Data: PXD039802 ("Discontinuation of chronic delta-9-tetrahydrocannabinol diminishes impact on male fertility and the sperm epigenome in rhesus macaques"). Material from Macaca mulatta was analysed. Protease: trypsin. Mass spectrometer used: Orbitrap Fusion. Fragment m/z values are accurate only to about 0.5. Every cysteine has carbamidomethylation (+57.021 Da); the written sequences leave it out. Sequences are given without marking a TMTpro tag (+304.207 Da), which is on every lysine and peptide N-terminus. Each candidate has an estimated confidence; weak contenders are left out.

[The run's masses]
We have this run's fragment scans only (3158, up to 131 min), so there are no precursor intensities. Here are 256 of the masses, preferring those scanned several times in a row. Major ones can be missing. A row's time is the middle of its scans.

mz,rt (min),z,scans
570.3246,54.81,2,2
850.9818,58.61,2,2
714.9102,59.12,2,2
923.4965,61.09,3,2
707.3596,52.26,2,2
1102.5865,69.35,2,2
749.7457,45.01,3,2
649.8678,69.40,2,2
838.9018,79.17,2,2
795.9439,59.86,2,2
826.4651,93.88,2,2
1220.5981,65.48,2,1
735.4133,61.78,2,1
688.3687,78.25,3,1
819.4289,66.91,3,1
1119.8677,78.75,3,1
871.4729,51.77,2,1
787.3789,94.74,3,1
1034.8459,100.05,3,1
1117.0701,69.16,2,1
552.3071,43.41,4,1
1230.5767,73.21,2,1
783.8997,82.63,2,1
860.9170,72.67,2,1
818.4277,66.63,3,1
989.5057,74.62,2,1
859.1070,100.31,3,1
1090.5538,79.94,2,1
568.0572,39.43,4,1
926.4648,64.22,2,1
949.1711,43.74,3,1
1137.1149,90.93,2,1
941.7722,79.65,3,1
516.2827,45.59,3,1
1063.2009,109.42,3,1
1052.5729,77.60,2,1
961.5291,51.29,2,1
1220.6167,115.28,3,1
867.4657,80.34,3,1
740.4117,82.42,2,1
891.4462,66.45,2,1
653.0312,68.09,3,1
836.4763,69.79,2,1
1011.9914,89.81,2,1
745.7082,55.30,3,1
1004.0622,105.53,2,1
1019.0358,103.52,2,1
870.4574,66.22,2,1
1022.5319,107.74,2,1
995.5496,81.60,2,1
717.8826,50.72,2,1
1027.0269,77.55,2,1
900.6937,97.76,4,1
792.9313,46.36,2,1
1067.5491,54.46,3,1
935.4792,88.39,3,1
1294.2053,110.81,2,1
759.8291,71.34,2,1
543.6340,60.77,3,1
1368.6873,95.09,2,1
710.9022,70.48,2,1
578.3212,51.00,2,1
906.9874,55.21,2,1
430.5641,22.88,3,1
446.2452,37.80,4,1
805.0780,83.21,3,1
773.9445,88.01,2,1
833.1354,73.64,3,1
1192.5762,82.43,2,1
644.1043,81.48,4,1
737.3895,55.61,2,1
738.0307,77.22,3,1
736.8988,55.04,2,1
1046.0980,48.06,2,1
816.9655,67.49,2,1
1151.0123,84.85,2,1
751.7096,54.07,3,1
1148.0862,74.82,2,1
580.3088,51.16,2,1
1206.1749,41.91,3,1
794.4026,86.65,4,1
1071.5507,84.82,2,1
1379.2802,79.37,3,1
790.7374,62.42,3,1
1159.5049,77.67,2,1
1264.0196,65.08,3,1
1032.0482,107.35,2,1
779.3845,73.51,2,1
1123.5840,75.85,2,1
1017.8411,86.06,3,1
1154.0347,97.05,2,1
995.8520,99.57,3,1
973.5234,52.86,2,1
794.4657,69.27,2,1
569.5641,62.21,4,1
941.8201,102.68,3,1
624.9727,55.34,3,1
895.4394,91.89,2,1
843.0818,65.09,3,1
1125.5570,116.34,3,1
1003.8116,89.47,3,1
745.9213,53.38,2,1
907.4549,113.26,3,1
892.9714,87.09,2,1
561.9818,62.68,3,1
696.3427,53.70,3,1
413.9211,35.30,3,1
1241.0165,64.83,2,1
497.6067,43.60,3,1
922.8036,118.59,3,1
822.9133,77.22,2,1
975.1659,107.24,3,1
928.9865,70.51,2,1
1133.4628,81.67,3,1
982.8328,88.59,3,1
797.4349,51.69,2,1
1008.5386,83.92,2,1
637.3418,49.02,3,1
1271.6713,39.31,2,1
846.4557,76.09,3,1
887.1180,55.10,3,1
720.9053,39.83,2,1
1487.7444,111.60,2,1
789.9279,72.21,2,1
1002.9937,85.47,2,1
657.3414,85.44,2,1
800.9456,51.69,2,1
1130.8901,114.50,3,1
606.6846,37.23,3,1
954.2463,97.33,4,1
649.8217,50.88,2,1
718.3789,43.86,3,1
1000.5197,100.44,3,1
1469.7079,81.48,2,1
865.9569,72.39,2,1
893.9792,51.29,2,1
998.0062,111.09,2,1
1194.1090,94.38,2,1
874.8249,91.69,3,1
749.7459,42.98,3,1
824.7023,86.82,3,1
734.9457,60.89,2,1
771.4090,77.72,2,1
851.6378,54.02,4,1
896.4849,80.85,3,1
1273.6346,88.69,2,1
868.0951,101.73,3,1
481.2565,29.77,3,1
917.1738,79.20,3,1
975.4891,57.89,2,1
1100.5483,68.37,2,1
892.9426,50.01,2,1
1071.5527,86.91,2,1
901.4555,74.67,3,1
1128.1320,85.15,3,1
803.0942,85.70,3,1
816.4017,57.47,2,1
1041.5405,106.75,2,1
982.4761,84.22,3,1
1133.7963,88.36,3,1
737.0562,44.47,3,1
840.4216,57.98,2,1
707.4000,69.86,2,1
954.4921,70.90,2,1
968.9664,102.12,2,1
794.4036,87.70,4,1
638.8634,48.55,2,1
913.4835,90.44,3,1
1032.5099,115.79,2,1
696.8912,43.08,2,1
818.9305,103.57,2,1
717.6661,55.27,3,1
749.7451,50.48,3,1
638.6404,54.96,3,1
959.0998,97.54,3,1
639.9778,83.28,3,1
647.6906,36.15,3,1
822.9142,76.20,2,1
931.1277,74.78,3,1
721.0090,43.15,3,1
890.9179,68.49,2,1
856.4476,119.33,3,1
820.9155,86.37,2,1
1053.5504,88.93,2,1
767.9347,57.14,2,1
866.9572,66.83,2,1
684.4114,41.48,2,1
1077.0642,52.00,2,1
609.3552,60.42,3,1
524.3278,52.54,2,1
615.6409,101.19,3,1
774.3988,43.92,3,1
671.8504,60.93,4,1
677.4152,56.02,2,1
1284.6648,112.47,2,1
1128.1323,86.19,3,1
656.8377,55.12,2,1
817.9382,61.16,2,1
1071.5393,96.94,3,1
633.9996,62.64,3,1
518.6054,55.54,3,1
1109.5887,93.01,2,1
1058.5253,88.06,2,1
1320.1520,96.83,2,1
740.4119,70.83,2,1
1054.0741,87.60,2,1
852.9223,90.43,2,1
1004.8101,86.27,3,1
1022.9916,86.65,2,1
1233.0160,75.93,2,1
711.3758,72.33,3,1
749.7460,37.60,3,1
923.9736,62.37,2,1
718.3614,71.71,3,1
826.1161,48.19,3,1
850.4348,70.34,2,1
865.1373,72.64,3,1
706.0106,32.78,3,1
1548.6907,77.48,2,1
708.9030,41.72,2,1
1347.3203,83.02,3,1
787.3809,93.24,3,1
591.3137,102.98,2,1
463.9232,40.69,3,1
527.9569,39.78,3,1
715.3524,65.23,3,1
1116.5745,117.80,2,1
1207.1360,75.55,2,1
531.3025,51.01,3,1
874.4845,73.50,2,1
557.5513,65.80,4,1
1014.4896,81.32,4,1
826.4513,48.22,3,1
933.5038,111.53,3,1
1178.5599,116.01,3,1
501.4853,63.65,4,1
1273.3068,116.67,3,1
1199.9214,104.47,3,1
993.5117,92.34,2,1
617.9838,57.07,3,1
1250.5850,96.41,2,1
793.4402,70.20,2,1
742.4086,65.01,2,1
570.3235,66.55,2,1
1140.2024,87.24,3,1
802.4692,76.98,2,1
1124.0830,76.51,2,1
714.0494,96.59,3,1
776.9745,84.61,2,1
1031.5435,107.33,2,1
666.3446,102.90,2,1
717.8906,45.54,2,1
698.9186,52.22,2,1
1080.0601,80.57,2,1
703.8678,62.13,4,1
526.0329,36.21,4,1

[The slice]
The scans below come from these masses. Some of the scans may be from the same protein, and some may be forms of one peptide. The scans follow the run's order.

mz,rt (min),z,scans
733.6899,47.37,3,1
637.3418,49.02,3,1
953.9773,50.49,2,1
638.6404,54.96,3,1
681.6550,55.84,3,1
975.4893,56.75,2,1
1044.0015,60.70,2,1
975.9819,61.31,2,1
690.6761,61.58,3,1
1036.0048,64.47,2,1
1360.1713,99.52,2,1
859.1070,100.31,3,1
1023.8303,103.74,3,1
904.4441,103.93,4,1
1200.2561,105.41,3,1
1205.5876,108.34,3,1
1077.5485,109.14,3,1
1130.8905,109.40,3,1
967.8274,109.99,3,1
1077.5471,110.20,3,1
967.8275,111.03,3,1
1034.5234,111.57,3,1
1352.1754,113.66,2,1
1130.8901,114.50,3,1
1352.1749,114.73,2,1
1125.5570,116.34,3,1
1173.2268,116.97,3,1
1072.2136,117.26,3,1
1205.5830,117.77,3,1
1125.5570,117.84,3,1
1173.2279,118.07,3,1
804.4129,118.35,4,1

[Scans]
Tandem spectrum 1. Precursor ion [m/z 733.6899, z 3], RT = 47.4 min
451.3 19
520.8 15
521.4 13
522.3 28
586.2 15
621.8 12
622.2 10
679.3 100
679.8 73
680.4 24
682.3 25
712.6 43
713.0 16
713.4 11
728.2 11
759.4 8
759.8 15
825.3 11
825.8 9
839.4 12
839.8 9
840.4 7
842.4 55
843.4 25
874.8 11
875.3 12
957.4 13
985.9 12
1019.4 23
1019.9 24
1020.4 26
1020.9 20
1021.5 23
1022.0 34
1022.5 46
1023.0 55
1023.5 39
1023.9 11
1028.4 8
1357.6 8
Fragment matches: y1 +K 451.3, y2 +A 522.3, y3 +C 682.3, y4 +C 842.4, y5 +D 957.4, y6 +A 1028.4, b6++ 520.8, b7++ +M 586.2, b8++ +A 621.8, b9 +D 1357.6, b9++ 679.3, b10++ +C 759.8, b11++ +C 839.4, b12++ +A 875.3, y4-NH3 825.3, b6-H2O 1022.5, y4 M+1 843.4
Peptide candidates:
1. RETYGEMADCCAK	99%
Protein: Albumin (ALB, Q28522)

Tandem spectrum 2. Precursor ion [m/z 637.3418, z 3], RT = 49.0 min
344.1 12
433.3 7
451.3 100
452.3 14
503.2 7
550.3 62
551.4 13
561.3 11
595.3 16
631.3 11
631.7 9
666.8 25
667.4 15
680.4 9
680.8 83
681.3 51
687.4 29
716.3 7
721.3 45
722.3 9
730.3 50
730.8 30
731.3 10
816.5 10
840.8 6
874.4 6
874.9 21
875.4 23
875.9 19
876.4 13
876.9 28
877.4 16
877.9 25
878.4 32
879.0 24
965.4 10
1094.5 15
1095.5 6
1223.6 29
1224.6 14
Fragment matches: y1 +K 451.3, y2 +V 550.3, y3 +H 687.4, y3++ 344.1, y4 +E 816.5, y7++ +PFE 595.3, b1 +Q 433.3, b2 +Q 561.3, b3 +C 721.3, b5 +PF 965.4, b6 +E 1094.5, b7 +E 1223.6, b8++ +H 680.8, b9++ +V 730.3, y8-NH3++ or y8-H2O++ 666.8, precursor-H2O+++ 631.3, y1 M+1 452.3, y2 M+1 551.4, b3 M+1 722.3, b6 M+1 1095.5, b7 M+1 1224.6
Peptide candidates:
1. QQCPFEEHVK	99%
Protein: Albumin (ALB, Q28522)

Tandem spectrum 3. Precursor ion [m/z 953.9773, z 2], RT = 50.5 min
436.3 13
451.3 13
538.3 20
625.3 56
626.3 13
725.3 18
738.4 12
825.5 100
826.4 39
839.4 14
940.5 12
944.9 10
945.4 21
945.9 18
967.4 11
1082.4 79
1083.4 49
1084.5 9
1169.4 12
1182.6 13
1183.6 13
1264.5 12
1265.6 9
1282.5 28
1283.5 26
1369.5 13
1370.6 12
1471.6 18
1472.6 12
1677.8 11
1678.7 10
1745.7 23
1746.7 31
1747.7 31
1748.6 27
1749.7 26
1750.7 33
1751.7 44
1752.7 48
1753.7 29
Fragment matches: y1 +K 451.3, y2 +S 538.3, y3 +S 625.3, y4 +I 738.4, y5 +S 825.5, y6 +D 940.5, y8 +NQ 1182.6, y10 +CE 1471.6, b1 +M 436.3, b3 +CE 725.3, b4 +N 839.4, b5 +Q 967.4, b6 +D 1082.4, b7 +S 1169.4, b8 +I 1282.5, b9 +S 1369.5, b8-H2O 1264.5, precursor-H2O++ 944.9, precursor-NH3++ 945.9, y3 M+1 626.3, y5 M+1 826.4, b6 M+1 1083.4, b8-H2O M+1 1265.6, b8 M+1 1283.5, b9 M+1 1370.6, y10 M+1 1472.6
Peptide candidates:
1. MCENQDSISSK	99%
Protein: Albumin (ALB, Q28522)

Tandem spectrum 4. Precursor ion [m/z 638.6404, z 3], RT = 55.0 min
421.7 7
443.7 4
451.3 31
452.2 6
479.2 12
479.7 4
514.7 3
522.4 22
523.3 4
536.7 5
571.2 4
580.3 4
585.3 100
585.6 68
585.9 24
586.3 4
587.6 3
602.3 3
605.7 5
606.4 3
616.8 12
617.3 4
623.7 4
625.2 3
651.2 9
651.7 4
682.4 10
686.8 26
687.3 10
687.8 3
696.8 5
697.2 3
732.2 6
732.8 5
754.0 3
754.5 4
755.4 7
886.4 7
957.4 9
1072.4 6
Compared with scan 1, the neutral mass is about 285.15 Da lighter. Shared peaks include scan 1's y1, y2 and y3. Shifted by that mass, divided by the ion's charge: scan 1's b7++ to 443.7 (b5++ here), b9 to 1072.4 (b7 here), b9++ to 536.7 (b7++ here), b10++ to 616.8 (b8++ here), b11++ to 696.8 (b9++ here).
Fragment matches: y1 +K 451.3, y2 +A 522.4, y3 +C 682.4, y6++ +ADC 514.7, y7++ +M 580.3, b4 755.4, b5 +M 886.4, b5++ 443.7, b7 +AD 1072.4, b7++ 536.7, b8++ +C 616.8, b9++ +C 696.8, b10++ +A 732.2, y5++ or b6++ 479.2, y5 or b6 957.4, y1 M+1 452.2, y2 M+1 523.3
Peptide candidates:
1. TYGEMADCCAK	99%
Protein: Albumin (ALB, Q28522)

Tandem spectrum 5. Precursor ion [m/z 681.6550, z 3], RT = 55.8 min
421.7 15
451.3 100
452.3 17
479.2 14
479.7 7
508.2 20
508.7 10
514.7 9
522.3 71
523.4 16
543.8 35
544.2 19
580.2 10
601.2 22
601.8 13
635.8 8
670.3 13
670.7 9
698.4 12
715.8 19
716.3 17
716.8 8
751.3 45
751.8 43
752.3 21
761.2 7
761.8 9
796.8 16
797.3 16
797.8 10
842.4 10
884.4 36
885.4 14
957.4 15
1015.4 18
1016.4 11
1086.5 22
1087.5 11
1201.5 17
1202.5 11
Compared with scan 4, this peptide measures about 129.04 Da heavier. Shared peaks include scan 4's y1, y2, y6++ and y7++. Moved by the same mass, divided by the ion's charge: that scan's b4 to 884.4 (b5 here), b5 to 1015.4 (b6 here), b5++ to 508.2 (b6++ here), b7 to 1201.5 (b8 here), b7++ to 601.2 (b8++ here).
Fragment matches: y1 +K 451.3, y2 +A 522.3, y4 +CC 842.4, y4++ 421.7, y5 +D 957.4, y5++ 479.2, y6++ +A 514.7, y7++ +M 580.2, b3 +ETY 698.4, b5 +GE 884.4, b6 +M 1015.4, b6++ 508.2, b7 +A 1086.5, b7++ 543.8, b8 +D 1201.5, b8++ 601.2, b10++ +CC 761.8, y8-H2O++ 635.8, a3 670.3, y1 M+1 452.3, y2 M+1 523.4, b5 M+1 885.4, b6 M+1 1016.4, b7 M+1 1087.5, b8 M+1 1202.5
Peptide candidates:
1. ETYGEMADCCAK	99%
Protein: Albumin (ALB, Q28522)

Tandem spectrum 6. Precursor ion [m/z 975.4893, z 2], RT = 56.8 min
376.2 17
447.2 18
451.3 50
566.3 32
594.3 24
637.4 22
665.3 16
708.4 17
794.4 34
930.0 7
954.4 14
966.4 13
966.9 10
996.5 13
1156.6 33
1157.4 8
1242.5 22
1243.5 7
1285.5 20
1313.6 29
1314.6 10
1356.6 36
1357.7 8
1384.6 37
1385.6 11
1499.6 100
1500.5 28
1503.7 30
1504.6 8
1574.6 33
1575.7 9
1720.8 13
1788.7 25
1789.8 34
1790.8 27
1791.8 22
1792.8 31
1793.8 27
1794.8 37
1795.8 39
Fragment matches: y1 +K 451.3, y3 +AD 637.4, y4 +A 708.4, y6 +CQ 996.5, y7 +C 1156.6, y8 +E 1285.5, y9 +A 1356.6, y10 +F 1503.7, y11 +A 1574.6, b1 +A 376.2, b2 +A 447.2, b3 +F 594.3, b4 +A 665.3, b5 +E 794.4, b6 +C 954.4, b8 +CQ 1242.5, b9 +A 1313.6, b10 +A 1384.6, b11 +D 1499.6, y2 or a3 566.3, precursor-H2O++ 966.4, y7 M+1 1157.4, b8 M+1 1243.5, b9 M+1 1314.6, y9 M+1 1357.7, b10 M+1 1385.6, b11 M+1 1500.5, y10 M+1 1504.6, y11 M+1 1575.7
Peptide candidates:
1. AAFAECCQAADK	99%
Protein: Albumin (ALB, Q28522)

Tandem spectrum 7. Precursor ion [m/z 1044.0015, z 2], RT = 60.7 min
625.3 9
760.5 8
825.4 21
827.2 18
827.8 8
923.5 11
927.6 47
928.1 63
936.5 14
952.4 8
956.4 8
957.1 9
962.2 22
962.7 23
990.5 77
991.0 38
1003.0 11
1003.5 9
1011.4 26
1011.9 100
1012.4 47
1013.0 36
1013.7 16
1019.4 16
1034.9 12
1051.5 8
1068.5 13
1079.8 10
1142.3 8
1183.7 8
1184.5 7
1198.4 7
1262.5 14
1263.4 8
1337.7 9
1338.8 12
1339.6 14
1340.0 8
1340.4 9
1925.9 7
Compared with scan 3, the neutral mass is about 180.05 Da heavier. Recurring here: that scan's y3 and y5. Shifted by that mass: scan 3's b4 to 1019.4 (b5 here), b6 to 1262.5 (b7 here).
Fragment matches: y3 +SSK 625.3, y5 +SI 825.4, y7 +QD 1068.5, y8 +N[Deamidated] 1183.7, b5 1019.4, b7 +QD 1262.5, y6-NH3 923.5, y7-NH3 1051.5, precursor-H2O++ 1034.9, y8 M+1 1184.5, b7 M+1 1263.4
Peptide candidates:
1. YM[Oxidation]CEN[Deamidated]QDSISSK	60%
2. anything else	40%
Protein: Albumin (ALB, Q28522), if the peptide is right

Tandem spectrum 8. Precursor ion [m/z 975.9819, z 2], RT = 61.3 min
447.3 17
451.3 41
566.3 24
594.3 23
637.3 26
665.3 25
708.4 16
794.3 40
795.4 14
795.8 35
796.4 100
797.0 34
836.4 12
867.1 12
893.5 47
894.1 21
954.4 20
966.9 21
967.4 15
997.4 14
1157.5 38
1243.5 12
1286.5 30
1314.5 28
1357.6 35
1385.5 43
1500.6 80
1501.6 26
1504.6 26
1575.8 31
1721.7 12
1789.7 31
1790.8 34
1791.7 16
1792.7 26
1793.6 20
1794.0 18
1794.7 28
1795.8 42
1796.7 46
Compared with scan 6, the neutral mass is about 0.99 Da heavier. The peaks in common include scan 6's b2, b3, b4, b5, b6, y1, y3 and y4.
Fragment matches: y1 +K 451.3, y3 +AD 637.3, y4 +A 708.4, y6 +CQ[Deamidated] 997.4, y7 +C 1157.5, y8 +E 1286.5, y9 +A 1357.6, y10 +F 1504.6, y11 +A 1575.8, b2 +AA 447.3, b3 +F 594.3, b4 +A 665.3, b5 +E 794.3, b6 +C 954.4, b8 +CQ[Deamidated] 1243.5, b9 +A 1314.5, b10 +A 1385.5, b11 +D 1500.6, y2 or a3 566.3, precursor-H2O++ 966.9, b5 M+1 795.4, b11 M+1 1501.6
Peptide candidates:
1. AAFAECCQ[Deamidated]AADK	99%
Protein: Albumin (ALB, Q28522)

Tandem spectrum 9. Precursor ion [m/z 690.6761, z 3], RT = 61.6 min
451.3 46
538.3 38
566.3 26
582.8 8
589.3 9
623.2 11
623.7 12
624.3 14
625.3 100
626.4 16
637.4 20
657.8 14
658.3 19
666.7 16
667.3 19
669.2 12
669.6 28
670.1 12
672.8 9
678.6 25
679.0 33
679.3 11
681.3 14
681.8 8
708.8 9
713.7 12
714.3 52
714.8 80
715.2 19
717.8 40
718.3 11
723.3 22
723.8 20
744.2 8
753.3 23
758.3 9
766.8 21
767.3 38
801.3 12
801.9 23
Compared with scan 3, this peptide measures about 163.07 Da heavier. Shared peaks include scan 3's y1, y2 and y3.
Fragment matches: y1 +K 451.3, y2 +S 538.3, y3 +S 625.3, b7++ 623.2, b8++ +S 666.7, b9++ +I 723.3, b10++ +S 767.3, y8-H2O++ 582.8, b9-H2O++ 714.3, y3 M+1 626.4
Peptide candidates:
1. YMCENQDSISSK	90%
Protein: Albumin (ALB, Q28522)

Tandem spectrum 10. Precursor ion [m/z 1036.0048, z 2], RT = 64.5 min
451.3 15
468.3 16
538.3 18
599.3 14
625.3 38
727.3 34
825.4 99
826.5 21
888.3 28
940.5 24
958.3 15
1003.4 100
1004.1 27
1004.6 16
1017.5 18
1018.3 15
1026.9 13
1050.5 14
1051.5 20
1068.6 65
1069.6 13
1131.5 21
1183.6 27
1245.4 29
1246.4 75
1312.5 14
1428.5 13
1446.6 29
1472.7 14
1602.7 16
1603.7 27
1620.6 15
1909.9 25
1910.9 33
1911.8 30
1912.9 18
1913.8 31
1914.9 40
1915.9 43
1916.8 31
Against scan 9, this peptide measures about 0.99 Da heavier. Shared peaks include scan 9's y1, y2 and y3.
Fragment matches: y1 +K 451.3, y2 +S 538.3, y3 +S 625.3, y5 +SI 825.4, y6 +D 940.5, y7 +Q 1068.6, y8 +N[Deamidated] 1183.6, y9 +E 1312.5, y10 +C 1472.7, y11 +M 1603.7, b1 +Y 468.3, b2 +M 599.3, b4 +CE 888.3, b5 +N[Deamidated] 1003.4, b6 +Q 1131.5, b7 +D 1246.4, b9 +SI 1446.6, b11 +SS 1620.6, y7-H2O 1050.5, y7-NH3 1051.5, b9-H2O 1428.5, b11-H2O 1602.7, precursor-H2O++ 1026.9, y5 M+1 826.5, y7 M+1 1069.6
Peptide candidates:
1. YMCEN[Deamidated]QDSISSK	99%
Protein: Albumin (ALB, Q28522)

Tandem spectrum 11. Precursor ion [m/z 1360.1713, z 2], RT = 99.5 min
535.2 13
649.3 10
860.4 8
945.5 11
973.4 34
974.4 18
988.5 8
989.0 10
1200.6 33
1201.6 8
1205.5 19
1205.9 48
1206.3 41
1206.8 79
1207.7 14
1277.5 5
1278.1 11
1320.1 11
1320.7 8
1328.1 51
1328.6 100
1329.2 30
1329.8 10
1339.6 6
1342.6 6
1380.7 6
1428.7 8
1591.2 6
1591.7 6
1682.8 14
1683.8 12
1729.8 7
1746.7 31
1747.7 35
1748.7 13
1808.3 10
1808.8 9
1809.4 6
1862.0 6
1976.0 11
Fragment matches: y15 1746.7, b2 +DD 535.2, b3 +N 649.3, b5 +PN 860.4, b6 +L 973.4, b15 1976.0, b15++ 988.5, b20++ 1277.5, y15-NH3 1729.8, a6 945.5, b6 M+1 974.4, y15 M+1 1747.7
Peptide candidates:
1. DDNPNLPPLVRPEVDVM[Oxidation]CTAF	90%
Protein: Albumin (ALB, Q28522)

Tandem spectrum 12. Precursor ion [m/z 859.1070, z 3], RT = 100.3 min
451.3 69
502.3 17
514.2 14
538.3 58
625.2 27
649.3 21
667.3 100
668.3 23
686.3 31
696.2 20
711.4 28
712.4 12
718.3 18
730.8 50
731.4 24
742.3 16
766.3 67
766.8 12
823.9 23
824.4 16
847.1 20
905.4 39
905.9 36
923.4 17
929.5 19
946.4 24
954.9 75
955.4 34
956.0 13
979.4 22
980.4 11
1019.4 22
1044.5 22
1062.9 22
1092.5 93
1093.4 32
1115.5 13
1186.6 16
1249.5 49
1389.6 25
Fragment matches: y1 +K 451.3, y2 +S 538.3, y3 +E 667.3, y5 +YV 929.5, y6 +D 1044.5, y7 +A 1115.5, y8 +A 1186.6, y11++ +PSL 742.3, b3 +DEM[Oxidation] 696.2, b6 +PAD 979.4, b7 +L 1092.5, b10 +PSL 1389.6, b11++ +A 730.8, b12++ +A 766.8, b13++ +D 823.9, b14++ +Y 905.4, b15++ +V 954.9, b16++ +E 1019.4, b17++ +S 1062.9, y3-H2O 649.3, b10-H2O++ 686.3, y3 M+1 668.3, b6 M+1 980.4, b7 M+1 1093.4
Peptide candidates:
1. DEM[Oxidation]PADLPSLAADYVESK	99%
Protein: Albumin (ALB, Q28522)

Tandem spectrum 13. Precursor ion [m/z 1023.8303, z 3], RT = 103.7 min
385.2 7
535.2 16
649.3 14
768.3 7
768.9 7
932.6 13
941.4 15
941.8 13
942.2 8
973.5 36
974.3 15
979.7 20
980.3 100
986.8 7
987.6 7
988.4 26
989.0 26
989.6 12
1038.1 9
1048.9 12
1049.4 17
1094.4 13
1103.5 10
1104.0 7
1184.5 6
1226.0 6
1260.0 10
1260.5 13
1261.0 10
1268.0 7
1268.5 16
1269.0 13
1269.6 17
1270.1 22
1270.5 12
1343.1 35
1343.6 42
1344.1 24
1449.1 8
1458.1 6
Against scan 11, this peptide measures about 350.14 Da heavier. The peaks in common include scan 11's b2, b3, b6 and b15++.
Fragment matches: y3 +HDN 385.2, y9 1094.4, y18++ 1049.4, y22++ 1268.5, b2 +DD 535.2, b3 +N 649.3, b6 +PNL 973.5, b11++ 768.9, b15++ 988.4, b16++ +V 1038.1, b17++ +M 1103.5, b20++ +CTA 1270.1, b21++ +F 1343.6, b22+++ +H 941.8, b23+++ or b15-NH3++ 980.3, b20-H2O++ or b20-NH3++ 1261.0, b6 M+1 974.3
Peptide candidates:
1. DDNPNLPPLVRPEVDVMCTAFHDN	90%
Protein: Albumin (ALB, Q28522)

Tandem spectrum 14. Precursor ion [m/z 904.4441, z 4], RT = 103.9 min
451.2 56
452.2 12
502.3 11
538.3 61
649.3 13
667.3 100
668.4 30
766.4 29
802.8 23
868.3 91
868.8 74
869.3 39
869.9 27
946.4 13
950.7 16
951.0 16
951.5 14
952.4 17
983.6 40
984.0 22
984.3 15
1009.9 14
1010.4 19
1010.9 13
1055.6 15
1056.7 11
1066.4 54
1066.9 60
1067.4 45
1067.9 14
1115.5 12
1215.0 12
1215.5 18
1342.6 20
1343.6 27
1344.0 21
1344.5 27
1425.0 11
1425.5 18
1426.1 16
Relative to scan 12, this peptide measures about 1039.45 Da heavier. Shared peaks include that scan's y1, y2 and y3. Shifted by that mass, divided by the ion's charge: scan 12's b13++ to 1343.6 (b22++ here), b14++ to 1425.5 (b23++ here).
Fragment matches: y1 +K 451.2, y2 +S 538.3, y3 +E 667.3, y4 +V 766.4, b12++ 868.3, b14++ +PA 952.4, b15++ +D 1010.4, b16++ +L 1066.9, b19++ +PSL 1215.5, b22++ +AAD 1343.6, b23++ +Y 1425.5, y3-H2O 649.3, y7 or b17++ 1115.5, y1 M+1 452.2, y3 M+1 668.4
Peptide candidates:
1. SHCLAEVENDEM[Oxidation]PADLPSLAADYVESK	98%
Protein: Albumin (ALB, Q28522)

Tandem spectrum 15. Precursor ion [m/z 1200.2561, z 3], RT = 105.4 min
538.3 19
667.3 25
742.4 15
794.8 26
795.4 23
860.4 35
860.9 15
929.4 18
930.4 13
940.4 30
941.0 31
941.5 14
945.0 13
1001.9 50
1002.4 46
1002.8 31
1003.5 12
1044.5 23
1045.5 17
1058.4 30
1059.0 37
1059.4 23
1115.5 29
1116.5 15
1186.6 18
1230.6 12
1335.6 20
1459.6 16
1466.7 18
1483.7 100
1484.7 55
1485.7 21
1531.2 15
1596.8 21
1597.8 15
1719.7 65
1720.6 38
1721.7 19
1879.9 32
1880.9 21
Against scan 14, this peptide measures about 16.00 Da lighter. The peaks in common include that scan's y2 and y3. Moved by the same mass, divided by the ion's charge: scan 14's b12++ to 860.4, b16++ to 1059.0, b22++ to 1335.6.
Fragment matches: y2 +SK 538.3, y3 +E 667.3, y5 +YV 929.4, y6 +D 1044.5, y7 +A 1115.5, y8 +A 1186.6, y11 +PSL 1483.7, y11++ 742.4, y12 +L 1596.8, y15 +PAD 1879.9, y15++ 941.0, b8 1230.6, b10 +ND 1459.6, b11++ +E 794.8, b12 +M 1719.7, b12++ 860.4, b15++ +PAD 1001.9, b16++ +L 1059.0, b22++ 1335.6, b25++ +YVE 1531.2, b24++ or y11-NH3 1466.7, y5 M+1 930.4, y6 M+1 1045.5, y7 M+1 1116.5, y11 M+1 1484.7, y12 M+1 1597.8, b12 M+1 1720.6, y15 M+1 1880.9
Peptide candidates:
1. SHCLAEVENDEMPADLPSLAADYVESK	99%
Protein: Albumin (ALB, Q28522)

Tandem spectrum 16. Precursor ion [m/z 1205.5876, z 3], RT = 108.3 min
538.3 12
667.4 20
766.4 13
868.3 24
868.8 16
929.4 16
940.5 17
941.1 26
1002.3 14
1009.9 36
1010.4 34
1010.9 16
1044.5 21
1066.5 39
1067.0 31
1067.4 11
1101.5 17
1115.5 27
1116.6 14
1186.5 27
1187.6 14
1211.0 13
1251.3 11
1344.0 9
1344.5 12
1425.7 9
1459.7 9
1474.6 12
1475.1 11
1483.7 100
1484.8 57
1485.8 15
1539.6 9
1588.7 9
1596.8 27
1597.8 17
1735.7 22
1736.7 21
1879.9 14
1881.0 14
Same neutral mass as scan 14, at another charge, but 4 min later. The peaks in common include scan 14's b12++, b16++, b22++, y2, y3 and y4.
Fragment matches: y2 +SK 538.3, y3 +E 667.4, y4 +V 766.4, y5 +Y 929.4, y6 +D 1044.5, y7 +A 1115.5, y8 +A 1186.5, y11 +PSL 1483.7, y12 +L 1596.8, y15 +PAD 1879.9, y15++ 940.5, b6 1002.3, b7 +V 1101.5, b9 +EN 1344.5, b10 +D 1459.7, b11 +E 1588.7, b12 +M[Oxidation] 1735.7, b12++ 868.3, b15++ +PAD 1009.9, b16++ +L 1066.5, b22++ 1344.0, b24++ +YV 1474.6, b25++ +E 1539.6, y7 M+1 1116.6, y8 M+1 1187.6, y11 M+1 1484.8, y12 M+1 1597.8, b12 M+1 1736.7, y15 M+1 1881.0
Peptide candidates:
1. SHCLAEVENDEM[Oxidation]PADLPSLAADYVESK	99%
Protein: Albumin (ALB, Q28522)

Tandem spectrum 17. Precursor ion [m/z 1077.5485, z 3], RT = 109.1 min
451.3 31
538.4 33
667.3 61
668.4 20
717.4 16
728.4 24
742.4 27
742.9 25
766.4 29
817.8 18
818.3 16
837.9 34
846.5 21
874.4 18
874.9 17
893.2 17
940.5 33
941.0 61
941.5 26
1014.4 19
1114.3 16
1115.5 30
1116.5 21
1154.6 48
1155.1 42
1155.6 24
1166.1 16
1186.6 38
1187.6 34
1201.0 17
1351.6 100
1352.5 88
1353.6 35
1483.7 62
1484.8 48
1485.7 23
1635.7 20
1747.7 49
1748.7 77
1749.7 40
Relative to scan 16, this peptide measures about 384.12 Da lighter. Recurring here: scan 16's y2, y3, y4, y7, y8 and y11. Shifted by that mass, divided by the ion's charge: scan 16's b7 to 717.4 (b4 here), b12 to 1351.6 (b9 here), b15++ to 817.8 (b12++ here), b16++ to 874.4 (b13++ here).
Fragment matches: y1 +K 451.3, y2 +S 538.4, y3 +E 667.3, y4 +V 766.4, y7 +ADY 1115.5, y8 +A 1186.6, y11 +PSL 1483.7, y11++ 742.4, y15++ 941.0, b4 717.4, b5 +E 846.5, b9 1351.6, b12++ +PAD 817.8, b13 +L 1747.7, b13++ 874.4, y16++ or b16-H2O++ 1014.4, y3 M+1 668.4, y7 M+1 1116.5, y8 M+1 1187.6, b9 M+1 1352.5, y11 M+1 1484.8
Peptide candidates:
1. LAEVENDEM[Oxidation]PADLPSLAADYVESK	90%
Protein: Albumin (ALB, Q28522)

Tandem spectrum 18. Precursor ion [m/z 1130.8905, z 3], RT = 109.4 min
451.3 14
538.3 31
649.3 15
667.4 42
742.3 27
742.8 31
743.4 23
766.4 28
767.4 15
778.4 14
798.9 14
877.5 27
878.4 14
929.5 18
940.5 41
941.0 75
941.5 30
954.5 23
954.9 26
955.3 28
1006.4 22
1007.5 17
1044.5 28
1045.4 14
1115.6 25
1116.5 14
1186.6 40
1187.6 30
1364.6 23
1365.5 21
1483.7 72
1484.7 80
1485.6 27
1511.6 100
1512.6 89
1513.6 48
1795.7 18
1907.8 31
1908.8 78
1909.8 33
Against scan 17, this peptide measures about 160.03 Da heavier. Shared peaks include that scan's y2, y3, y4, y7, y8, y11, y11++ and y15++. Shifted by that mass, divided by the ion's charge: scan 17's b4 to 877.5 (b5 here), b5 to 1006.4 (b6 here), b9 to 1511.6 (b10 here), b13 to 1907.8 (b14 here), b13++ to 954.9 (b14++ here).
Fragment matches: y1 +K 451.3, y2 +S 538.3, y3 +E 667.4, y4 +V 766.4, y5 +Y 929.5, y6 +D 1044.5, y7 +A 1115.6, y8 +A 1186.6, y11 +PSL 1483.7, y11++ 742.8, y12++ +L 798.9, y15++ +PAD 941.0, b3 +CLA 649.3, b4 +E 778.4, b5 +V 877.5, b6 +E 1006.4, b9 +NDE 1364.6, b10 +M[Oxidation] 1511.6, b14 1907.8, b14++ 954.9, y4 M+1 767.4, b5 M+1 878.4, b6 M+1 1007.5, y6 M+1 1045.4, y7 M+1 1116.5, y8 M+1 1187.6, b9 M+1 1365.5, y11 M+1 1484.7, b10 M+1 1512.6
Peptide candidates:
1. CLAEVENDEM[Oxidation]PADLPSLAADYVESK	99%
Protein: Albumin (ALB, Q28522)

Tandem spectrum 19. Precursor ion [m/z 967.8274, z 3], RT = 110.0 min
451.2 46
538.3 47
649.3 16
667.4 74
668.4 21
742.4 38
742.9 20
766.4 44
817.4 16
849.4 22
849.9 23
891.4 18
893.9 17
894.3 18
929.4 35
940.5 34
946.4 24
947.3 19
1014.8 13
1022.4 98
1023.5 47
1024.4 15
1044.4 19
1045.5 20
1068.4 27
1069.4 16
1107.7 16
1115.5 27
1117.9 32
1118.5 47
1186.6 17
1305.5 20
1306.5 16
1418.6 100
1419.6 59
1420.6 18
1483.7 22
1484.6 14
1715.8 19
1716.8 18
Against scan 15, this peptide measures about 697.29 Da lighter. Recurring here: scan 15's y3, y5, y6, y7, y8, y11, y11++ and y15++. Moved by the same mass: that scan's b12 to 1022.4 (b6 here).
Fragment matches: y1 +K 451.2, y2 +S 538.3, y3 +E 667.4, y4 +V 766.4, y5 +Y 929.4, y6 +D 1044.4, y7 +A 1115.5, y8 +A 1186.6, y11 +PSL 1483.7, y11++ 742.4, y15++ 940.5, b5 891.4, b6 +M 1022.4, b9 +PAD 1305.5, b10 +L 1418.6, b13 +PSL 1715.8, b14++ +A 894.3, b17++ +ADY 1068.4, b18++ +V 1118.5, y3-H2O 649.3, b13-H2O++ 849.4, y3 M+1 668.4, b6 M+1 1023.5, b9 M+1 1306.5, b10 M+1 1419.6, y11 M+1 1484.6, b13 M+1 1716.8
Peptide candidates:
1. VENDEMPADLPSLAADYVESK	99%
Protein: Albumin (ALB, Q28522)

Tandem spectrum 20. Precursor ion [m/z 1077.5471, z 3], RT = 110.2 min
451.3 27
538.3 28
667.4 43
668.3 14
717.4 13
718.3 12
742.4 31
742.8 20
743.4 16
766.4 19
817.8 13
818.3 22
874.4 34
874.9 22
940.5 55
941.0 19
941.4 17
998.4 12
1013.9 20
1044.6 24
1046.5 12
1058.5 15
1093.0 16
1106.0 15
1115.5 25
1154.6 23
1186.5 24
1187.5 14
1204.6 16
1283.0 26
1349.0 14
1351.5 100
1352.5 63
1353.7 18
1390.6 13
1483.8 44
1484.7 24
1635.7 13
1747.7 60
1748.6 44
The same precursor as scan 17. The peaks in common include that scan's b13++, y1, y2, y3, y4, y7, y11 and y11++.
Fragment matches: y1 +K 451.3, y2 +S 538.3, y3 +E 667.4, y4 +V 766.4, y6 +DY 1044.6, y7 +A 1115.5, y11 1483.8, y11++ 742.4, y15++ 940.5, b4 717.4, b8 1204.6, b9 +M[Oxidation] 1351.5, b12++ +PAD 817.8, b13 +L 1747.7, b13++ 874.4, b21++ 1283.0, b23++ +ES 1390.6, y16++ or b16-H2O++ 1013.9, b17++ or b7-NH3 1058.5, y8 or b8-H2O 1186.5, y3 M+1 668.3, b9 M+1 1352.5, y11 M+1 1484.7, b13 M+1 1748.6
Peptide candidates:
1. LAEVENDEM[Oxidation]PADLPSLAADYVESK	90%
Protein: Albumin (ALB, Q28522)

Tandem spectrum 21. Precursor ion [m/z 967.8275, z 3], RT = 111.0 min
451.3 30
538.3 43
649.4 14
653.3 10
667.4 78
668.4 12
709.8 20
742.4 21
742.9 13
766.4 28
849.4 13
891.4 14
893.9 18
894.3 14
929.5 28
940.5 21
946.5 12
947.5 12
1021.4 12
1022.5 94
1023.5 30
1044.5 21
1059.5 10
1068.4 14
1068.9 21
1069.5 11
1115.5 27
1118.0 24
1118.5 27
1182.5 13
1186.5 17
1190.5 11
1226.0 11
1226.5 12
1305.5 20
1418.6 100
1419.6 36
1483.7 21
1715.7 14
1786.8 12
The same precursor as scan 19. Shared peaks include scan 19's y4, y5, y6, y7, y8, y11, y11++ and y15++.
Fragment matches: y1 +K 451.3, y2 +S 538.3, y3 +E 667.4, y4 +V 766.4, y5 +Y 929.5, y6 +D 1044.5, y7 +A 1115.5, y8 +A 1186.5, y11 +PSL 1483.7, y11++ 742.4, y15++ 940.5, b5 891.4, b6 +M 1022.5, b8 +PA 1190.5, b9 +D 1305.5, b9++ 653.3, b10 +L 1418.6, b10++ 709.8, b13 +PSL 1715.7, b14 +A 1786.8, b14++ 893.9, b17++ +ADY 1068.9, b18++ +V 1118.5, b19++ +E 1182.5, b20++ +S 1226.5, y3-H2O 649.4, b13-H2O++ 849.4, b17-H2O++ 1059.5, y3 M+1 668.4, b6 M+1 1023.5, b10 M+1 1419.6
Peptide candidates:
1. VENDEMPADLPSLAADYVESK	99%
Protein: Albumin (ALB, Q28522)

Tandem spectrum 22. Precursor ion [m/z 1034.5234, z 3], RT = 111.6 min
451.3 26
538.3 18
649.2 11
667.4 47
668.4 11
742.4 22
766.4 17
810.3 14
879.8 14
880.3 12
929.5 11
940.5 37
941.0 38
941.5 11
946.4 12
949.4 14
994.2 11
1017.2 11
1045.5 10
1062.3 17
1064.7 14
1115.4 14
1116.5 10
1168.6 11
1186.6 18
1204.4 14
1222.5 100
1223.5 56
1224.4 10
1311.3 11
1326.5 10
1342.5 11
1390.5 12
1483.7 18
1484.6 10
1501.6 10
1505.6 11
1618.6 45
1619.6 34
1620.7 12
Against scan 21, this peptide measures about 200.09 Da heavier. Shared peaks include scan 21's y3, y4, y5, y7, y8, y11, y11++ and y15++. Shifted by that mass, divided by the ion's charge: that scan's b6 to 1222.5 (b8 here), b8 to 1390.5 (b10 here), b9 to 1505.6 (b11 here), b10 to 1618.6 (b12 here), b10++ to 810.3 (b12++ here).
Fragment matches: y1 +K 451.3, y2 +S 538.3, y3 +E 667.4, y4 +V 766.4, y5 +Y 929.5, y7 +AD 1115.4, y8 +A 1186.6, y11 +PSL 1483.7, y11++ 742.4, y15++ 940.5, b8 1222.5, b10 +PA 1390.5, b11 +D 1505.6, b12 +L 1618.6, b12++ 810.3, b16++ 994.2, b22++ 1326.5, b15-H2O++ 949.4, b19++ or y8-H2O 1168.6, y3 M+1 668.4, y7 M+1 1116.5, b8 M+1 1223.5, y11 M+1 1484.6, b12 M+1 1619.6
Peptide candidates:
1. AEVENDEMPADLPSLAADYVESK	99%
Protein: Albumin (ALB, Q28522)

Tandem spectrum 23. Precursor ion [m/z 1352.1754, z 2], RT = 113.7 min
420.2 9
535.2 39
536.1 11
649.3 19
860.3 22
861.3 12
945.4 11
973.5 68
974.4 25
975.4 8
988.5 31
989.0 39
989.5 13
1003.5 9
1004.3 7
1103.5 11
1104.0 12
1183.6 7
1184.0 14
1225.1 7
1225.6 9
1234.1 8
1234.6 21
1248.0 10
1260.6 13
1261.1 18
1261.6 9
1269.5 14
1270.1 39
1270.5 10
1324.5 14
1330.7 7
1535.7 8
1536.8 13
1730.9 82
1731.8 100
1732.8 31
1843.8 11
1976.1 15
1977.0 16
Compared with scan 11, the neutral mass is about 15.99 Da lighter. The peaks in common include scan 11's b2, b3, b5, b6 and b15. Shifted by that mass: scan 11's y15 to 1730.9.
Fragment matches: y11 1324.5, y13 +LV 1536.8, y15 +PP 1730.9, y16 +L 1843.8, b1 +D 420.2, b2 +D 535.2, b3 +N 649.3, b5 +PN 860.3, b6 +L 973.5, b11 1535.7, b15 1976.1, b15++ 989.0, b17++ +VM 1103.5, b18++ +C 1184.0, b19++ +T 1234.6, b20++ +A 1270.1, b19-H2O++ 1225.1, b20-H2O++ 1260.6, a6 945.4, b2 M+1 536.1, b5 M+1 861.3, b6 M+1 974.4, y15 M+1 1731.8, b15 M+1 1977.0
Peptide candidates:
1. DDNPNLPPLVRPEVDVMCTAF	99%
Protein: Albumin (ALB, Q28522)

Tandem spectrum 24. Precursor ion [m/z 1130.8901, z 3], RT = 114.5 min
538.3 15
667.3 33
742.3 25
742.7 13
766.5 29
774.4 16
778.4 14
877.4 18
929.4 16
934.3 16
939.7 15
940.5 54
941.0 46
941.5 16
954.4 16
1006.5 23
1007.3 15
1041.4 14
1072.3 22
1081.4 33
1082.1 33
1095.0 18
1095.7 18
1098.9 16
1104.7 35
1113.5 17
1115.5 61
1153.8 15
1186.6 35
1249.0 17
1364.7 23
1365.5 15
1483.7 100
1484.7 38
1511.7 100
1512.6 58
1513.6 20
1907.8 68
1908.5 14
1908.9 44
Same precursor as scan 18, but 5 min later. Shared peaks include that scan's b14, y2, y3, y4, y5, y7, y8 and y11.
Fragment matches: y2 +SK 538.3, y3 +E 667.3, y4 +V 766.5, y5 +Y 929.4, y7 +AD 1115.5, y8 +A 1186.6, y11 +PSL 1483.7, y11++ 742.3, y15++ 940.5, b4 778.4, b5 +V 877.4, b6 +E 1006.5, b9 +NDE 1364.7, b10 +M[Oxidation] 1511.7, b14 1907.8, b14++ 954.4, y20-NH3++ or y20-H2O++ 1249.0, b6 M+1 1007.3, b9 M+1 1365.5, y11 M+1 1484.7, b10 M+1 1512.6
Peptide candidates:
1. CLAEVENDEM[Oxidation]PADLPSLAADYVESK	99%
Protein: Albumin (ALB, Q28522)

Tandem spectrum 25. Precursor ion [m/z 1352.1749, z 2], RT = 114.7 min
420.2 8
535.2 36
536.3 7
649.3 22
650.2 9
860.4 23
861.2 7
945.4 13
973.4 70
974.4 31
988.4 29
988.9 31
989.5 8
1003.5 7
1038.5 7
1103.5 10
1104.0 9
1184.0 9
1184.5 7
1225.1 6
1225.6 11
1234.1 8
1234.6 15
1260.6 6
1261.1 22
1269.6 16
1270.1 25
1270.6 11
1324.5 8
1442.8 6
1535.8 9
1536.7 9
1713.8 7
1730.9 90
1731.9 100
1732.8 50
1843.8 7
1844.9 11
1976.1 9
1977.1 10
Same precursor as scan 23. Recurring here: that scan's b17++, b18++, b19++, b20++, y11, y13, y15 and y16.
Fragment matches: y11 1324.5, y13 +LV 1536.7, y15 +PP 1730.9, y16 +L 1843.8, b1 +D 420.2, b2 +D 535.2, b3 +N 649.3, b5 +PN 860.4, b6 +L 973.4, b11 1535.8, b15 1976.1, b15++ 988.9, b17++ +VM 1103.5, b18++ +C 1184.0, b19++ +T 1234.1, b20++ +A 1270.1, y15-NH3 1713.8, b19-H2O++ 1225.1, b20-H2O++ 1260.6, a6 945.4, b2 M+1 536.3, b3 M+1 650.2, b5 M+1 861.2, b6 M+1 974.4, y15 M+1 1731.9, b15 M+1 1977.1
Peptide candidates:
1. DDNPNLPPLVRPEVDVMCTAF	99%
Protein: Albumin (ALB, Q28522)

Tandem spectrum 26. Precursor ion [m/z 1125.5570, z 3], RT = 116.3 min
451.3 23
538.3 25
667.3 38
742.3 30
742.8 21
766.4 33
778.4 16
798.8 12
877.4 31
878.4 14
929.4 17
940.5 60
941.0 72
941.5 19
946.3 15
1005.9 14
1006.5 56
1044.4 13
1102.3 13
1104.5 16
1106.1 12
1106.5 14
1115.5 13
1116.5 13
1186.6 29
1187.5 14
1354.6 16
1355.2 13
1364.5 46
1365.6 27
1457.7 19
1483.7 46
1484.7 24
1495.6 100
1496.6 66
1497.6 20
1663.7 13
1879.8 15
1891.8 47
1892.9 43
Against scan 24, the neutral mass is about 16.00 Da lighter. Recurring here: scan 24's y2, y3, y4, y5, y7, y8, y11 and y11++. Shifted by that mass, divided by the ion's charge: scan 24's b10 to 1495.6, b14 to 1891.8, b14++ to 946.3.
Fragment matches: y1 +K 451.3, y2 +S 538.3, y3 +E 667.3, y4 +V 766.4, y5 +Y 929.4, y6 +D 1044.4, y7 +A 1115.5, y8 +A 1186.6, y11 +PSL 1483.7, y11++ 742.3, y12++ +L 798.8, y15 +PAD 1879.8, y15++ 941.0, y16++ +M 1005.9, b4 778.4, b5 +V 877.4, b6 +E 1006.5, b9 +NDE 1364.5, b10 +M 1495.6, b12 +PA 1663.7, b14 +DL 1891.8, b14++ 946.3, b22++ or y22-H2O++ 1354.6, b5 M+1 878.4, y8 M+1 1187.5, b9 M+1 1365.6, y11 M+1 1484.7, b10 M+1 1496.6, b14 M+1 1892.9
Peptide candidates:
1. CLAEVENDEMPADLPSLAADYVESK	99%
Protein: Albumin (ALB, Q28522)

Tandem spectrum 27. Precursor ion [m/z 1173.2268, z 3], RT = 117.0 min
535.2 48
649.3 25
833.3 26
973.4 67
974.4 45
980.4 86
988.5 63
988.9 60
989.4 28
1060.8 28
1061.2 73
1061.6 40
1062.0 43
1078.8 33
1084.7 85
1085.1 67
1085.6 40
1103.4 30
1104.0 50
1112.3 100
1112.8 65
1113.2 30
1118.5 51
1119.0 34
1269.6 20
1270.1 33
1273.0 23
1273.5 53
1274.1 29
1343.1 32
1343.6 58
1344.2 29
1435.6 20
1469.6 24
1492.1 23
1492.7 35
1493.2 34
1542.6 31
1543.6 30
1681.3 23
Relative to scan 13, this peptide measures about 448.19 Da heavier. Recurring here: that scan's b2, b3, b6, b15++, b17++, b20++ and b21++. Moved by the same mass, divided by the ion's charge: scan 13's y3 to 833.3 (y7 here), y9 to 1542.6 (y13 here), y18++ to 1273.5 (y22++ here), y22++ to 1492.7 (y26++ here).
Fragment matches: y7 833.3, y8 +F 980.4, y13 1542.6, y22++ 1273.5, y25++ +PNL 1435.6, y26++ +N 1492.7, b2 +DD 535.2, b3 +N 649.3, b6 +PNL 973.4, b15++ 988.5, b17++ +VM 1104.0, b20++ +CTA 1270.1, b21++ +F 1343.6, b23++ +HD 1469.6, b26+++ +NEA 1084.7, b27+++ +T 1118.5, b25+++ or y18-H2O++ 1061.2, b6 M+1 974.4, y13 M+1 1543.6
Peptide candidates:
1. DDNPNLPPLVRPEVDVMCTAFHDNEATF	90%
Protein: Albumin (ALB, Q28522)

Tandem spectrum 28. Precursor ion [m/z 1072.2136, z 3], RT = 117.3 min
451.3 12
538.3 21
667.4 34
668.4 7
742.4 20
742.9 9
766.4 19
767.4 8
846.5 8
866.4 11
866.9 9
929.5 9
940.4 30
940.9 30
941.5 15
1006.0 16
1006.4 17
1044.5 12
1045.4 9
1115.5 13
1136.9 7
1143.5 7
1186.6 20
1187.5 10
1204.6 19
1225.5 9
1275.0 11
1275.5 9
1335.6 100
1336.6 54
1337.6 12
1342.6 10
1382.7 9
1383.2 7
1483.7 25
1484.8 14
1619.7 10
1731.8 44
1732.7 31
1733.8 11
Compared with scan 20, the neutral mass is about 16.00 Da lighter. The peaks in common include scan 20's y2, y3, y4, y6, y7, y11, y11++ and y15++. Shifted by that mass, divided by the ion's charge: that scan's b9 to 1335.6, b13 to 1731.8, b13++ to 866.4, b21++ to 1275.0, b23++ to 1382.7.
Fragment matches: y1 +K 451.3, y2 +S 538.3, y3 +E 667.4, y4 +V 766.4, y5 +Y 929.5, y6 +D 1044.5, y7 +A 1115.5, y8 +A 1186.6, y11 +PSL 1483.7, y11++ 742.4, y15++ 940.4, b5 846.5, b8 +NDE 1204.6, b9 +M 1335.6, b13 1731.8, b13++ 866.4, b19++ 1143.5, b20++ +Y 1225.5, b21++ +V 1275.0, b23++ +ES 1382.7, y16++ or b16-H2O++ 1006.0, y3 M+1 668.4, y4 M+1 767.4, y6 M+1 1045.4, b9 M+1 1336.6, y11 M+1 1484.8, b13 M+1 1732.7
Peptide candidates:
1. LAEVENDEMPADLPSLAADYVESK	99%
Protein: Albumin (ALB, Q28522)

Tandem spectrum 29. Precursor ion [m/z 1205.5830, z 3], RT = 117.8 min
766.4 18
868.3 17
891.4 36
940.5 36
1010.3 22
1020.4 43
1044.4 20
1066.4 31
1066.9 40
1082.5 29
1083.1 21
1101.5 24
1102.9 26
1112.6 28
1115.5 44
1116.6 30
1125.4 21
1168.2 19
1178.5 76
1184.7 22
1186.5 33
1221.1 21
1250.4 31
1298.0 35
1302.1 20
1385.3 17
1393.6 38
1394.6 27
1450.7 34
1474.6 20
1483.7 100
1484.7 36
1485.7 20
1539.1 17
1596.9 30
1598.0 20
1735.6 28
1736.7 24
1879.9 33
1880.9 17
Same precursor as scan 16, but 9 min later. The peaks in common include scan 16's y4, y6, y7, y8, y11, y12, y15 and y15++.
Fragment matches: y4 766.4, y6 +DY 1044.4, y7 +A 1115.5, y8 +A 1186.5, y11 +PSL 1483.7, y12 +L 1596.9, y15 +PAD 1879.9, y15++ 940.5, b7 1101.5, b12 1735.6, b12++ 868.3, b15++ +PAD 1010.3, b16++ +L 1066.9, b20++ 1250.4, b24++ 1474.6, b25++ +E 1539.1, y21-H2O++ 1298.0, y7 M+1 1116.6, y11 M+1 1484.7, y12 M+1 1598.0, b12 M+1 1736.7, y15 M+1 1880.9
Peptide candidates:
1. SHCLAEVENDEM[Oxidation]PADLPSLAADYVESK	90%
Protein: Albumin (ALB, Q28522)

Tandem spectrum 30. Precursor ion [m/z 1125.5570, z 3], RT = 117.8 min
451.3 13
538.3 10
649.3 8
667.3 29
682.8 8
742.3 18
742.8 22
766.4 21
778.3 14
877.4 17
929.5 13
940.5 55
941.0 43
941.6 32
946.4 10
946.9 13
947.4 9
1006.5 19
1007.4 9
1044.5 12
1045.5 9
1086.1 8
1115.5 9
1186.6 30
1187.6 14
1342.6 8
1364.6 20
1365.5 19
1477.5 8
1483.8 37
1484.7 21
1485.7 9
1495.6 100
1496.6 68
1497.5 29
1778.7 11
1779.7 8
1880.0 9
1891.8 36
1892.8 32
The same precursor as scan 26. The peaks in common include that scan's y3, y4, y5, y6, y7, y8, y11 and y15.
Fragment matches: y1 +K 451.3, y2 +S 538.3, y3 +E 667.3, y4 +V 766.4, y5 +Y 929.5, y6 +D 1044.5, y7 +A 1115.5, y8 +A 1186.6, y11 +PSL 1483.8, y11++ 742.8, y15 1880.0, y15++ 940.5, b4 778.3, b5 +V 877.4, b6 +E 1006.5, b9 +NDE 1364.6, b9++ 682.8, b10 +M 1495.6, b13 +PAD 1778.7, b14 +L 1891.8, b14++ 946.9, b10-H2O 1477.5, b17-H2O++ 1086.1, b6 M+1 1007.4, y6 M+1 1045.5, y8 M+1 1187.6, b9 M+1 1365.5, y11 M+1 1484.7, b10 M+1 1496.6, b13 M+1 1779.7, b14 M+1 1892.8
Peptide candidates:
1. CLAEVENDEMPADLPSLAADYVESK	99%
Protein: Albumin (ALB, Q28522)

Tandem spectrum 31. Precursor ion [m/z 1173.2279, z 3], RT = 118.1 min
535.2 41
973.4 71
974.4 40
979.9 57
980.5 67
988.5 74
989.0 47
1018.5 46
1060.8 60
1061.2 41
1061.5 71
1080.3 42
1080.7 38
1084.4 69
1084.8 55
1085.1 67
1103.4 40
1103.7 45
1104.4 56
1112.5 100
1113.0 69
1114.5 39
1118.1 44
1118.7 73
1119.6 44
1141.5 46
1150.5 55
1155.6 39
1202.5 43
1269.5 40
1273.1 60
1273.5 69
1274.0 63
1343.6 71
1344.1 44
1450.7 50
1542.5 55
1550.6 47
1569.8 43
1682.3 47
The same precursor as scan 27. The peaks in common include scan 27's b6, b15++, b17++, b21++, b26+++, y8, y13 and y22++.
Fragment matches: y8 980.5, y13 1542.5, y22++ 1273.5, b2 +DD 535.2, b6 973.4, b15++ 988.5, b17++ +VM 1103.7, b20++ +CTA 1269.5, b21++ +F 1343.6, b26+++ 1084.8, b6 M+1 974.4
Peptide candidates:
1. DDNPNLPPLVRPEVDVMCTAFHDNEATF	85%
2. anything else	15%
Protein: Albumin (ALB, Q28522)

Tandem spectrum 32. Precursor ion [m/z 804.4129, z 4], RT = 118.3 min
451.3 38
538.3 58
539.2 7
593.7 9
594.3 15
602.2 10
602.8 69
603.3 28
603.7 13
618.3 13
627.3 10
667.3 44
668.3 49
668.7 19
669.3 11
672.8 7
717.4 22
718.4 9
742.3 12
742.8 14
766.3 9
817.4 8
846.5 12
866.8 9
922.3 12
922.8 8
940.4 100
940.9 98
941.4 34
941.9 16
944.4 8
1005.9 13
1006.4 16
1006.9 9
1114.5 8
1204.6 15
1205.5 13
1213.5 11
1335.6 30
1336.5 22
The same neutral mass as scan 28, in a different charge state. The peaks in common include that scan's b9, b13++, y1, y2, y3, y4, y11++ and y15++.
Fragment matches: y1 +K 451.3, y2 +S 538.3, y3 +E 667.3, y4 +V 766.3, y11++ 742.3, y15++ 940.4, b3 +LAE 618.3, b4 +V 717.4, b5 +E 846.5, b8 +NDE 1204.6, b8++ 602.8, b9 +M 1335.6, b9++ 668.3, b13++ 866.8, y16++ or b16-H2O++ 1005.9, y2 M+1 539.2, b4 M+1 718.4, b8 M+1 1205.5, b9 M+1 1336.5
Peptide candidates:
1. LAEVENDEMPADLPSLAADYVESK	90%
Protein: Albumin (ALB, Q28522)

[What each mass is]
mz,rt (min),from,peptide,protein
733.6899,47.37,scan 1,RETYGEMADCCAK,ALB
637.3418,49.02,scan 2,QQCPFEEHVK,ALB
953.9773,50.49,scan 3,MCENQDSISSK,ALB
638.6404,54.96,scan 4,TYGEMADCCAK,ALB
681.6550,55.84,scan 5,ETYGEMADCCAK,ALB
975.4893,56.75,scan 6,AAFAECCQAADK,ALB
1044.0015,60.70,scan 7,YM[Oxidation]CEN[Deamidated]QDSISSK (uncertain),"ALB, if the peptide is right"
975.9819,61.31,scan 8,AAFAECCQ[Deamidated]AADK,ALB
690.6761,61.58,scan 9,YMCENQDSISSK,ALB
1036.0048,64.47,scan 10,YMCEN[Deamidated]QDSISSK,ALB
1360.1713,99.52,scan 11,DDNPNLPPLVRPEVDVM[Oxidation]CTAF,ALB
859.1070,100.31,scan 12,DEM[Oxidation]PADLPSLAADYVESK,ALB
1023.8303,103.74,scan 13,DDNPNLPPLVRPEVDVMCTAFHDN,ALB
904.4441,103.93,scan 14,SHCLAEVENDEM[Oxidation]PADLPSLAADYVESK,ALB
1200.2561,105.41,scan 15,SHCLAEVENDEMPADLPSLAADYVESK,ALB
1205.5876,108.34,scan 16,SHCLAEVENDEM[Oxidation]PADLPSLAADYVESK,ALB
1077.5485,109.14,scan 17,LAEVENDEM[Oxidation]PADLPSLAADYVESK,ALB
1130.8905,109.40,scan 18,CLAEVENDEM[Oxidation]PADLPSLAADYVESK,ALB
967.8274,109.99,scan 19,VENDEMPADLPSLAADYVESK,ALB
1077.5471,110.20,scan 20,LAEVENDEM[Oxidation]PADLPSLAADYVESK,ALB
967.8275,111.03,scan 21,VENDEMPADLPSLAADYVESK,ALB
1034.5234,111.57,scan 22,AEVENDEMPADLPSLAADYVESK,ALB
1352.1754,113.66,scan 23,DDNPNLPPLVRPEVDVMCTAF,ALB
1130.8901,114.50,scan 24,CLAEVENDEM[Oxidation]PADLPSLAADYVESK,ALB
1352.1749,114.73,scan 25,DDNPNLPPLVRPEVDVMCTAF,ALB
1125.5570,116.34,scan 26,CLAEVENDEMPADLPSLAADYVESK,ALB
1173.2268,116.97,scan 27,DDNPNLPPLVRPEVDVMCTAFHDNEATF,ALB
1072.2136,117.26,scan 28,LAEVENDEMPADLPSLAADYVESK,ALB
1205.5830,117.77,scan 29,SHCLAEVENDEM[Oxidation]PADLPSLAADYVESK,ALB
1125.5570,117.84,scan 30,CLAEVENDEMPADLPSLAADYVESK,ALB
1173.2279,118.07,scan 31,DDNPNLPPLVRPEVDVMCTAFHDNEATF,ALB
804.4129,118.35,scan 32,LAEVENDEMPADLPSLAADYVESK,ALB

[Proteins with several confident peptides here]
- Scans 1, 2, 3, 4, 5, 6, 8, 9, 10, 11, 12, 13, 14, 15, 16, 17, 18, 19, 20, 21, 22, 23, 24, 25, 26, 27, 28, 29, 30, 31 and 32: 16 peptides of Albumin (ALB, Q28522). These scans cover residues 48-57, 97-109, 123-150, 179-190, 279-290 and 303-329 of its 600 residues. Scan 7 may belong here too.